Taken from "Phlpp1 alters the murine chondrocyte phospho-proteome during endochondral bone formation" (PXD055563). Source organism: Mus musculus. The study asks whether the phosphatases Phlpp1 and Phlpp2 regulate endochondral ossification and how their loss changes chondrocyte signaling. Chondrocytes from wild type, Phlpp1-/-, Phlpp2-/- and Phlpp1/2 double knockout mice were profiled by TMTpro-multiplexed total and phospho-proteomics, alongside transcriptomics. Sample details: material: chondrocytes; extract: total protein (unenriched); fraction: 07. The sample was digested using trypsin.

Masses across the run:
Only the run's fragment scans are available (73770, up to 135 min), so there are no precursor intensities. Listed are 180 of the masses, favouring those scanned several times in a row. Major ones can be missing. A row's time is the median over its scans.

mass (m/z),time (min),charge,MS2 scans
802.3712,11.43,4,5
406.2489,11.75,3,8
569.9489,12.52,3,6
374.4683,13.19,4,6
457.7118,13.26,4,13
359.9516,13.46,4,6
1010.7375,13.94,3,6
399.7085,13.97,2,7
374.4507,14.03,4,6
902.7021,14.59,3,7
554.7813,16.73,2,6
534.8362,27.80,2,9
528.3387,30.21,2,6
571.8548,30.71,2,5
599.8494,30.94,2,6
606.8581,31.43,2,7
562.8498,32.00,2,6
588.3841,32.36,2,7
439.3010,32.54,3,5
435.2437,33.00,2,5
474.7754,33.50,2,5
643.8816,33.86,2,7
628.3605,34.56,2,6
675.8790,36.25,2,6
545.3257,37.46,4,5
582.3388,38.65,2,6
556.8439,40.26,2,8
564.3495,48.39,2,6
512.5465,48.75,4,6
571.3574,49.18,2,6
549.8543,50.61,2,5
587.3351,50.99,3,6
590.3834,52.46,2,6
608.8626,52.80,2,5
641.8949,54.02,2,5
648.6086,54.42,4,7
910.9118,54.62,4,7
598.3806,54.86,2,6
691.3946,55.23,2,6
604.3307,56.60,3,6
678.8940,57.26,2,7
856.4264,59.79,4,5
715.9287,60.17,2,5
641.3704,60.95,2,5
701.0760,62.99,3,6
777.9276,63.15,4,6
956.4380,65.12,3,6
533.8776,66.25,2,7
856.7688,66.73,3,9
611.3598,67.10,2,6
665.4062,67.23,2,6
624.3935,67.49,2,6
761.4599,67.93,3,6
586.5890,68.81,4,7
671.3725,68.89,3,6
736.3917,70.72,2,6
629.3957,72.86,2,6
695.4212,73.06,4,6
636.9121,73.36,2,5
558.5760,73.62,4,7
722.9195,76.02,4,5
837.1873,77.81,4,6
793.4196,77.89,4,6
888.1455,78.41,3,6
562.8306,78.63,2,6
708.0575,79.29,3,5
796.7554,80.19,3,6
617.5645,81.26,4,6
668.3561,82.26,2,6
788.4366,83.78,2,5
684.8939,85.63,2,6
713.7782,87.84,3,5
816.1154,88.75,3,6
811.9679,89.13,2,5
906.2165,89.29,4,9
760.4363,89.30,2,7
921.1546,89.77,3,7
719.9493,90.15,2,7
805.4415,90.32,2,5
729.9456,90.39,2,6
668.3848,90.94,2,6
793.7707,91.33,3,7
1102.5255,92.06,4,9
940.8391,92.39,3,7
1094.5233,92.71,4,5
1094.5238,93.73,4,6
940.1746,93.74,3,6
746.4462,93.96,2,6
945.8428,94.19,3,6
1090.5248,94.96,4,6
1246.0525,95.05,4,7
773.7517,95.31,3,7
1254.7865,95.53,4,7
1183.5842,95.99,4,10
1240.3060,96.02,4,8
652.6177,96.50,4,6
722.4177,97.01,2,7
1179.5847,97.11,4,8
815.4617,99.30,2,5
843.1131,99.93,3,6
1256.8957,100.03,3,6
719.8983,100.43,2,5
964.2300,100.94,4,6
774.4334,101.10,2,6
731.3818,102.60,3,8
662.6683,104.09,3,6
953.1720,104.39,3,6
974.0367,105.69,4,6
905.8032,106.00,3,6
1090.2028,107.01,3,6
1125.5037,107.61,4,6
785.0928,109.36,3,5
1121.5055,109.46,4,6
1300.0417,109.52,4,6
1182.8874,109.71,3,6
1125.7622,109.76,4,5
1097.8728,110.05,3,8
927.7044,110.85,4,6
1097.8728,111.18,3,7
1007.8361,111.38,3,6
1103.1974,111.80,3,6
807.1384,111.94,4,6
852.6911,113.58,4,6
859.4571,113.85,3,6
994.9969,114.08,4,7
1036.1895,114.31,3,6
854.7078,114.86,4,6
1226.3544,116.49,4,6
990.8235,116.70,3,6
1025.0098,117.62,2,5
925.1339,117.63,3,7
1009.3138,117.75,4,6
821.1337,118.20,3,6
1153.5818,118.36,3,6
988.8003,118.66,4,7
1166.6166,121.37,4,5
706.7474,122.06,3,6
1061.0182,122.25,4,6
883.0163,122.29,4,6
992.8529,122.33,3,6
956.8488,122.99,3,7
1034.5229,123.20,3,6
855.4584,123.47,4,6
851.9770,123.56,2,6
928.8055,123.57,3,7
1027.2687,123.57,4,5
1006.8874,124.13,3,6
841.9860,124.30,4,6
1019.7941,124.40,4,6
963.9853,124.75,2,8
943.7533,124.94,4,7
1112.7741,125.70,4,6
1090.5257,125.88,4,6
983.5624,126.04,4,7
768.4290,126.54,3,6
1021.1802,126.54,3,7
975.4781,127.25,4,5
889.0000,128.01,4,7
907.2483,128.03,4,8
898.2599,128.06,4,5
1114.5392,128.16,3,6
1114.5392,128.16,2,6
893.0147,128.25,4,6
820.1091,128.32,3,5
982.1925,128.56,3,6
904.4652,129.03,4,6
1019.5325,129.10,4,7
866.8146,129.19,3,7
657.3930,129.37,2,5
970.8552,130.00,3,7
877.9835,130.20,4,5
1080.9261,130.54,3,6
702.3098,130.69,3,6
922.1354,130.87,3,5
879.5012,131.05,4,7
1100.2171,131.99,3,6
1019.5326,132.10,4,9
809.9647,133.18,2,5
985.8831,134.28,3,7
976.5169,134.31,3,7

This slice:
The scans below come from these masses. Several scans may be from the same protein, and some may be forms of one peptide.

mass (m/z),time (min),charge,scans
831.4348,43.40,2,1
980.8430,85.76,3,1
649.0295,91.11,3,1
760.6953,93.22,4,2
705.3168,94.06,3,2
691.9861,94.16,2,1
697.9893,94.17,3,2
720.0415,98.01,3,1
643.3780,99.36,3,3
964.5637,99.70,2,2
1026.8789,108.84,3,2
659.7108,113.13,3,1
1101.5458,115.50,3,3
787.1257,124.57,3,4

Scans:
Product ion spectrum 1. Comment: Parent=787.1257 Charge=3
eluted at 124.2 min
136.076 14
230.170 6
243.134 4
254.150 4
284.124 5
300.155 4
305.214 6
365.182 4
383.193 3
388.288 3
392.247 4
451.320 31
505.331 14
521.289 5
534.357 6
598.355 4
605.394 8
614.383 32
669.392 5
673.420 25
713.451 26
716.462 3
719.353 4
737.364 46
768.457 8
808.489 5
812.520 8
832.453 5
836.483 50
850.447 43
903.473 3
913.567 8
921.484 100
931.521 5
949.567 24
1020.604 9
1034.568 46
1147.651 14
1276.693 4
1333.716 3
Possible sequences:
- (+304.21)-TDSEIALLEGLTVVYK(+304.21) - firm, 99%
Protein: Coatomer subunit zeta-1 (Copz1, P61924)
Annotated peaks:
b6	921.48
b4	737.36
b7	1034.57
b5	850.45
y2	614.38
y1	451.32
y3	713.45
Imm-Y	136.08
b8	1147.65
y5	913.57
y4	812.52
intact tag	305.21
b2	521.29
b9	1276.69
internal-LEG	300.16
internal-EI	243.13
b4-H2O	719.35
b10	1333.72
b6-H2O	903.47
Looks chimeric with: (+304.21)-SIPAYLAETLYYAM(+15.99)K(+304.21) [z=3] - b2 505.33, y2 598.36, y3 669.39, b4 673.42, y4 832.45, b5 836.48, b6 949.57, b7 1020.60

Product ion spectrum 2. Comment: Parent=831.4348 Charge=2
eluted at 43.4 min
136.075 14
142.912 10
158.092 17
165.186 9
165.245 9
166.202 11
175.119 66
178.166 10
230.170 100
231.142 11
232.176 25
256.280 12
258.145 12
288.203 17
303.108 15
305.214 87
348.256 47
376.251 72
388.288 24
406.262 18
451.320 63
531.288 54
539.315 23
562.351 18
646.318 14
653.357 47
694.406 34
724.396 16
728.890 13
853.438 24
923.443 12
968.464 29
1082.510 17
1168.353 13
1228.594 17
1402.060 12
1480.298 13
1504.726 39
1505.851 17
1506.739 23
Possible sequences:
- (+304.21)-AYNAEDNEK(+304.21) - firm, 99%
Protein: CXXC motif containing zinc binding protein (Czib, Q8BHG2)
Annotated peaks:
intact tag	305.21
b1	376.25
y1	451.32
a1	348.26
b3	653.36
y3	694.41
b6	968.46
b5	853.44
b2	539.32
y2-H2O	562.35
b7	1082.51
b4	724.40
Imm-Y	136.08

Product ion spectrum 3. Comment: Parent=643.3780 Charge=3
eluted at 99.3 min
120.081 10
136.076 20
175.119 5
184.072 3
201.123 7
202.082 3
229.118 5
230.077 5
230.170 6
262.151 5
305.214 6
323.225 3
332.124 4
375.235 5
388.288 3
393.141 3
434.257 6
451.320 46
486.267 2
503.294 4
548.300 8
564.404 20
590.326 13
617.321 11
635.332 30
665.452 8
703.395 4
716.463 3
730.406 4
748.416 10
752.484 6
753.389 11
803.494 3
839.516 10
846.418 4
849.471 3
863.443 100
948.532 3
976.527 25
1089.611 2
Possible sequences:
- (+304.21)-ENSIDILSSTIK(+304.21) - firm, 99%
Protein: CXXC motif containing zinc binding protein (Czib, Q8BHG2)
Annotated peaks:
b5	863.44
y1	451.32
b3	635.33
b6	976.53
y2	564.40
b3-H2O	617.32
b4	748.42
y5	839.52
y3	665.45
b2	548.30
internal-SI	201.12
intact tag	305.21
y4	752.48
b1	434.26
internal-ID	229.12
b5-NH3	846.42
b4-H2O	730.41
internal-NS	202.08
internal-NS-H2O	184.07
a6	948.53
b7	1089.61

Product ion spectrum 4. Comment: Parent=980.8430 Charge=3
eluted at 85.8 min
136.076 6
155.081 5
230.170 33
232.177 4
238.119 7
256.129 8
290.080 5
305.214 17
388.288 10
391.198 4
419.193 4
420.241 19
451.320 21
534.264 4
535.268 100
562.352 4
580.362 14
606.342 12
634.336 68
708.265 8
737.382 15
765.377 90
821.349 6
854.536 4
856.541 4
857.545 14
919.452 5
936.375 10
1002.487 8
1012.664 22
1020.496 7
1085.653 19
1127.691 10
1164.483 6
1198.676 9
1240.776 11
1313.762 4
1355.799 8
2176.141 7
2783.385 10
Possible sequences:
- (+304.21)-DDVMPGTYC(+57.02)EIDLDK(+304.21)EK(+304.21) - firm, 99%
Protein: Transmembrane 9 superfamily member 3 (Tm9sf3, Q9ET30)
Annotated peaks:
b2	535.27
b4	765.38
b3	634.34
y3	1012.66
y1	451.32
b1	420.24
intact tag	305.21
a4	737.38
y2	580.36
a3	606.34
y5	1240.78
y4	1127.69
b7-H2O	1002.49
y6	1355.80
internal-PGTYC(+57.02)E	708.27
internal-PGT	256.13
y13	2176.14
internal-PGT-H2O	238.12
b7	1020.50
Imm-Y	136.08
internal-PG	155.08
b6	919.45
internal-C(+57.02)E	290.08
internal-PGTY	419.19
y2-H2O	562.35

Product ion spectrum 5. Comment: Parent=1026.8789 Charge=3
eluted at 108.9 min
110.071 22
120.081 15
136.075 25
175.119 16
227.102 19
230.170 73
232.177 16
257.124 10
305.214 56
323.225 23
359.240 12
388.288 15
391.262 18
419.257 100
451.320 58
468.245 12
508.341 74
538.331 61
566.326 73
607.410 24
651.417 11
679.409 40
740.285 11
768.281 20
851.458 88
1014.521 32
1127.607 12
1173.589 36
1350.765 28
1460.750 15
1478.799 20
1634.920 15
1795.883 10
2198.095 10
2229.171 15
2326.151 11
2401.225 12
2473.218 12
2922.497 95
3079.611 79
Possible sequences:
- (+304.21)-NFIGDYIGMEERPELQQFVGK(+304.21) - firm, 99%
Protein: Unconventional myosin-Ie (Myo1e, E9Q634)
Annotated peaks:
b1	419.26
b5	851.46
y2	508.34
b2	566.33
a2	538.33
y1	451.32
intact tag	305.21
b3	679.41
b6	1014.52
Imm-Y	136.08
y3	607.41
internal-PE	227.10
a1	391.26
y11	1634.92
Imm-F	120.08
internal-PELQ	468.25
b7	1127.61
a3	651.42
y17-NH3	2326.15
internal-QQ	257.12

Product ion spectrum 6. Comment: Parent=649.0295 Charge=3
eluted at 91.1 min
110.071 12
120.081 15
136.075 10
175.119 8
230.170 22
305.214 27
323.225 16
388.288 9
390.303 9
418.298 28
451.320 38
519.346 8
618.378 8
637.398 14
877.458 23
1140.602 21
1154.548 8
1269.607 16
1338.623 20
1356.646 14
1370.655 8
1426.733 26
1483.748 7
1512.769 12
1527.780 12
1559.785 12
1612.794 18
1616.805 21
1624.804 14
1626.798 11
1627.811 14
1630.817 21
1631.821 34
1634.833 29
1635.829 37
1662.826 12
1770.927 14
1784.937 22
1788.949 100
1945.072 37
Possible sequences:
- (+304.21)-LTPEEEEILNK(+304.21) with a sodium ion in place of a proton (+21.982 Da); the site is not settled - tentative, 40%
Protein: Small ribosomal subunit protein eS8 (Rps8, P62242), if the peptide is right
Annotated peaks:
y1	451.32
precursor	1945.07
b1	418.30
intact tag	305.21
y9	1426.73
y10	1527.78
a1	390.30
b2	519.35
b7	1154.55

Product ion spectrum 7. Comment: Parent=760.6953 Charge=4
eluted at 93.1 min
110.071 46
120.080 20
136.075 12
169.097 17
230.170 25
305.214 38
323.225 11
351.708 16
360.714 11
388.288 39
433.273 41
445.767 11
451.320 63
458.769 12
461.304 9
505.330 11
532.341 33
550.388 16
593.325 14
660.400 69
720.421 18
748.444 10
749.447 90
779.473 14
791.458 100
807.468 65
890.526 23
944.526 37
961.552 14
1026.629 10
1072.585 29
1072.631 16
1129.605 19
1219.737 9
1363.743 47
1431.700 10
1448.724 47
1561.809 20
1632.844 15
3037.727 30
Possible sequences:
- (+304.21)-QVQFHQGFGDLAILK(+304.21)PSNK(+304.21) - firm, 99%
Protein: Unconventional myosin-Ie (Myo1e, E9Q634)
Annotated peaks:
y4	749.45
b3	660.40
b4	807.47
y1	451.32
b10	1448.72
Imm-H	110.07
b1	433.27
intact tag	305.21
b5	944.53
b2	532.34
b6	1072.59
Imm-F	120.08
b11	1561.81
b7	1129.61
b12	1632.84
a4	779.47
b10-NH3	1431.70

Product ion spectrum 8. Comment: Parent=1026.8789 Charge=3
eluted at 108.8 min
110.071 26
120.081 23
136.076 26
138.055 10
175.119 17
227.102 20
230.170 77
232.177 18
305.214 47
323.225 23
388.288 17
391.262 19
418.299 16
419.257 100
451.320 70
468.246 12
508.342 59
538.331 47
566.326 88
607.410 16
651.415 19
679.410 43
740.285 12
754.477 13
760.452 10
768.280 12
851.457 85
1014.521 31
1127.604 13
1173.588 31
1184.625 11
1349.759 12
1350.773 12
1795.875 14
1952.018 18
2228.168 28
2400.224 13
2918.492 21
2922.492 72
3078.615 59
Same precursor as scan 5 and at about the same time. Shared peaks include scan 5's b2, b3, b5, b6, b7, y1, y2 and y3.
Possible sequences:
- (+304.21)-NFIGDYIGMEERPELQQFVGK(+304.21) - firm, 99%
Protein: Unconventional myosin-Ie (Myo1e, E9Q634)
Annotated peaks:
b1	419.26
b2	566.33
b5	851.46
y1	451.32
precursor	3078.62
y2	508.34
a2	538.33
intact tag	305.21
b3	679.41
b6	1014.52
y16	2228.17
Imm-Y	136.08
Imm-F	120.08
internal-PE	227.10
a3	651.42
a1	391.26
y14	1952.02
y3	607.41
b7	1127.60
y4	754.48
y18	2400.22
internal-PELQ	468.25
b8	1184.63

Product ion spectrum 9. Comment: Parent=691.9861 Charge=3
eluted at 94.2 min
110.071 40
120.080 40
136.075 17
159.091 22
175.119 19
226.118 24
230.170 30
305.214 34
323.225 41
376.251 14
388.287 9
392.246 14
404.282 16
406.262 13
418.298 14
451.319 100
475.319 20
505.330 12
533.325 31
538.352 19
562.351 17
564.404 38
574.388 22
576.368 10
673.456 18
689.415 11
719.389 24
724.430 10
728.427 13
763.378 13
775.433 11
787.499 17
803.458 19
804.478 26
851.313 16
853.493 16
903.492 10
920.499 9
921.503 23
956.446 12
Possible sequences:
- (+304.21)-LDVGNFSWGSEC(+57.02)C(+57.02)T(-18.01)R - speculative, 20%
- (+304.21)-LDVGNFSWGS(-18.01)EC(+57.02)C(+57.02)TR - speculative, 10%
- (+304.21)-LDVGNFSWGSE(-18.01)C(+57.02)C(+57.02)TR - speculative, 5%
These differ only in where the modification sits.
Protein: Small ribosomal subunit protein eS8 (Rps8, P62242), if the peptide is right
Annotated peaks, assuming the first:
Imm-F	120.08
intact tag	305.21
b2	533.33
Imm-W	159.09
b5	803.46
y1	175.12
y7	851.31
b1	418.30
a2	505.33
b4	689.42

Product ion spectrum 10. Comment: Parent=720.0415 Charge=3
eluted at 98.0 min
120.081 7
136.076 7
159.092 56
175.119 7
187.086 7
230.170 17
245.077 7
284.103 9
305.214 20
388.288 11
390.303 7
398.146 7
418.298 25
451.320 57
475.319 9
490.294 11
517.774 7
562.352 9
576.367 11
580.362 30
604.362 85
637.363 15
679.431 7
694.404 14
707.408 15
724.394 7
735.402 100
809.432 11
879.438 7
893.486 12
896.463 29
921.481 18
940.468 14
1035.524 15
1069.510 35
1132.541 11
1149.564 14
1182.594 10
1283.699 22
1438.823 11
Possible sequences:
- (+304.21)-LGEMWNNLSDNEK(+304.21) - firm, 99%
Protein: High mobility group protein B3 (Hmgb3, O54879)
Annotated peaks:
b4	735.40
b3	604.36
y1	451.32
Imm-W	159.09
y2	580.36
y5	896.46
b1	418.30
intact tag	305.21
b5	921.48
b6	1035.52
a4	707.41
y3	694.40
b7	1149.56
a5	893.49
y4	809.43
b7-NH3	1132.54
a3	576.37
y2-H2O	562.35
b2	475.32
y5-NH3	879.44
a1	390.30
Looks chimeric with: (+304.21)-GQFSTDELVAEVEK(+304.21) [z=3] - b2 490.29, b3 637.36, y3 679.43, b4 724.39, b6 940.47, b7 1069.51, b8 1182.59

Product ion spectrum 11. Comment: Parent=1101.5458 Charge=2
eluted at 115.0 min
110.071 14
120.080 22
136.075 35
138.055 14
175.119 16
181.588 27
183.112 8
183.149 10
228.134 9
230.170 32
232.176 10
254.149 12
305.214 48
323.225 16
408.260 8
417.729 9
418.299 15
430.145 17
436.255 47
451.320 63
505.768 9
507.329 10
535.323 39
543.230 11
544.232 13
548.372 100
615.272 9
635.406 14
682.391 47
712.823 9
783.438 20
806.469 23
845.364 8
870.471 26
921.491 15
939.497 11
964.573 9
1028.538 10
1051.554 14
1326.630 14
Possible sequences: none found

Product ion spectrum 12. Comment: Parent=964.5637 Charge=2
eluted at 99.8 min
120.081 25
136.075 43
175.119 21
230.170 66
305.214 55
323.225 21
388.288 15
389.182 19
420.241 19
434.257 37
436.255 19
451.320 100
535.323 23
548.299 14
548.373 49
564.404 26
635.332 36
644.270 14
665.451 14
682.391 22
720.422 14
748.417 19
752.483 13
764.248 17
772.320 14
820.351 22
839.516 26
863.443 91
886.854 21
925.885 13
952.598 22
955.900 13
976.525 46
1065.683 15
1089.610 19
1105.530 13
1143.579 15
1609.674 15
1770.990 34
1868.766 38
Same neutral mass as scan 3, in a different charge state. Recurring here: that scan's b5, b6, b7, y1, y2, y3, y4 and y5.
Possible sequences:
- (+304.21)-ENSIDILSSTIK(+304.21) - firm, 99%
Protein: CXXC motif containing zinc binding protein (Czib, Q8BHG2)
Annotated peaks:
y1	451.32
b5	863.44
intact tag	305.21
b6	976.53
b1	434.26
b3	635.33
y5	839.52
y2	564.40
y6	952.60
b4	748.42
b7	1089.61
y7	1065.68
b2	548.30
y3	665.45
a4	720.42
y4	752.48

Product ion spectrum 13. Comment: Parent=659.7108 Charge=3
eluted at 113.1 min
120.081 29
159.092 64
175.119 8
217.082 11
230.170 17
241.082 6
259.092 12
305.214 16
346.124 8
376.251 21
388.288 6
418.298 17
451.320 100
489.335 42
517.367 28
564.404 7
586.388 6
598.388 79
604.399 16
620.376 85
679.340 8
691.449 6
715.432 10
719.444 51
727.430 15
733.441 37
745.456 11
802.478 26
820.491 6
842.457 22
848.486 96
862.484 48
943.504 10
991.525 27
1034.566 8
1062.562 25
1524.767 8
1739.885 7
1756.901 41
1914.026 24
Possible sequences:
- (+304.21)-LVSEEEALGFFK(+304.21) - firm, 99%
Protein: Pseudouridylate synthase PUS7L (Pus7l, Q8CE46)
Annotated peaks:
y1	451.32
y2	598.39
b5	862.48
b4	733.44
Imm-F	120.08
b2	517.37
b6	991.53
y4	802.48
b7	1062.56
b1	418.30
intact tag	305.21
b3	604.40
internal-EE	259.09
y3	745.46
internal-SE	217.08
b4-H2O	715.43
internal-SEE	346.12
b3-H2O	586.39
internal-EE-H2O	241.08
Looks chimeric with: (+304.21)-ALMVEWTDEFK(+304.21) [z=3] - b2 489.34, b3 620.38, b4 719.44, y3 727.43, y4 842.46, b5 848.49, y5 943.50, b6 1034.57

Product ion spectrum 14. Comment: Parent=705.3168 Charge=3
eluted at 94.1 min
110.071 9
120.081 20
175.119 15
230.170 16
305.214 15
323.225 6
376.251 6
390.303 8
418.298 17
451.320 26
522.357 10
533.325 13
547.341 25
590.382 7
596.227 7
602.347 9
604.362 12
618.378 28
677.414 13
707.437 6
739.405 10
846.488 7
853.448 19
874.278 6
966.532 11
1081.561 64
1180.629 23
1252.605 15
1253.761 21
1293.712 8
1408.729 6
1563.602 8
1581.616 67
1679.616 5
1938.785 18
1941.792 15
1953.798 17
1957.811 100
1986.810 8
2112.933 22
Possible sequences:
- (+304.21)-LDVGNFSWGSEC(+57.02)C(+57.02)TR plus a sodium ion in place of a proton (+21.982 Da), site not determined - tentative, 40%
Protein: Small ribosomal subunit protein eS8 (Rps8, P62242), if the peptide is right
Annotated peaks:
y13	1581.62
Imm-F	120.08
b1	418.30
intact tag	305.21
y1	175.12
b2	533.33
a1	390.30
y13-H2O	1563.60
y4	596.23
y7-NH3	874.28
y14-NH3	1679.62

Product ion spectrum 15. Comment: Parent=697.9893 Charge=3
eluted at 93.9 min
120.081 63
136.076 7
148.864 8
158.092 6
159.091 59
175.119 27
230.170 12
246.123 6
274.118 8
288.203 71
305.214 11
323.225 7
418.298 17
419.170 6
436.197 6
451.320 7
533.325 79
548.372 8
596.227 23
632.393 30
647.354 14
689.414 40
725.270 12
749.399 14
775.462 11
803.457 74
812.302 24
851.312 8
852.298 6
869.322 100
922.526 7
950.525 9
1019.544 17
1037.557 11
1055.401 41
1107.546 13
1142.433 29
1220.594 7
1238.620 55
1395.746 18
Possible sequences:
- (+304.21)-LDVGNFSWGSEC(+57.02)C(+57.02)TR - firm, 99%
Protein: Small ribosomal subunit protein eS8 (Rps8, P62242)
Annotated peaks:
y7	869.32
b2	533.33
b5	803.46
Imm-F	120.08
Imm-W	159.09
y8	1055.40
b4	689.41
b3	632.39
y9	1142.43
y1	175.12
y6	812.30
y4	596.23
b7-H2O	1019.54
b1	418.30
y5	725.27
a5	775.46
intact tag	305.21
b7	1037.56
b6	950.53
y7-H2O	851.31
internal-SW	274.12
a6	922.53
y7-NH3	852.30
y3	436.20
y1-NH3	158.09
y3-NH3	419.17
internal-SW-CO	246.12

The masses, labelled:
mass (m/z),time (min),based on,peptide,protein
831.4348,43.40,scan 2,(+304.21)-AYNAEDNEK(+304.21),Czib
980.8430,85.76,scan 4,(+304.21)-DDVMPGTYC(+57.02)EIDLDK(+304.21)EK(+304.21),Tm9sf3
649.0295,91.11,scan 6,"(+304.21)-LTPEEEEILNK(+304.21) and a sodium ion in place of a proton (+21.982 Da), position not fixed by the fragments (only a guess)","Rps8, if the peptide is right"
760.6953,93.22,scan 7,(+304.21)-QVQFHQGFGDLAILK(+304.21)PSNK(+304.21),Myo1e
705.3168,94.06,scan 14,"(+304.21)-LDVGNFSWGSEC(+57.02)C(+57.02)TR plus a sodium ion in place of a proton (+21.982 Da), site not determined (only a guess)","Rps8, if the peptide is right"
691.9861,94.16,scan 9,(+304.21)-LDVGNFSWGSEC(+57.02)C(+57.02)T(-18.01)R (only a guess),"Rps8, if the peptide is right"
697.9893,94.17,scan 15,(+304.21)-LDVGNFSWGSEC(+57.02)C(+57.02)TR,Rps8
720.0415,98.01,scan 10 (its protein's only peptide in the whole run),(+304.21)-LGEMWNNLSDNEK(+304.21),Hmgb3 (rests on one peptide)
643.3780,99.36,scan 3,(+304.21)-ENSIDILSSTIK(+304.21),Czib
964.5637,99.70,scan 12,(+304.21)-ENSIDILSSTIK(+304.21),Czib
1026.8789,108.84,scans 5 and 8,(+304.21)-NFIGDYIGMEERPELQQFVGK(+304.21),Myo1e
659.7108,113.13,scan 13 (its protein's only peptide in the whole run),(+304.21)-LVSEEEALGFFK(+304.21),Pus7l (rests on one peptide)
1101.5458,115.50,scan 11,unassigned,-
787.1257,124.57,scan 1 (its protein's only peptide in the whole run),(+304.21)-TDSEIALLEGLTVVYK(+304.21),Copz1 (rests on one peptide)

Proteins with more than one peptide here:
- Scans 2, 3 and 12: 2 peptides of CXXC motif containing zinc binding protein (Czib, Q8BHG2). These scans cover residues 73-93 of its 160 residues.
- Scans 5, 7 and 8: 2 peptides of Unconventional myosin-Ie (Myo1e, E9Q634). These scans cover residues 740-760 and 896-914 of its 1107 residues.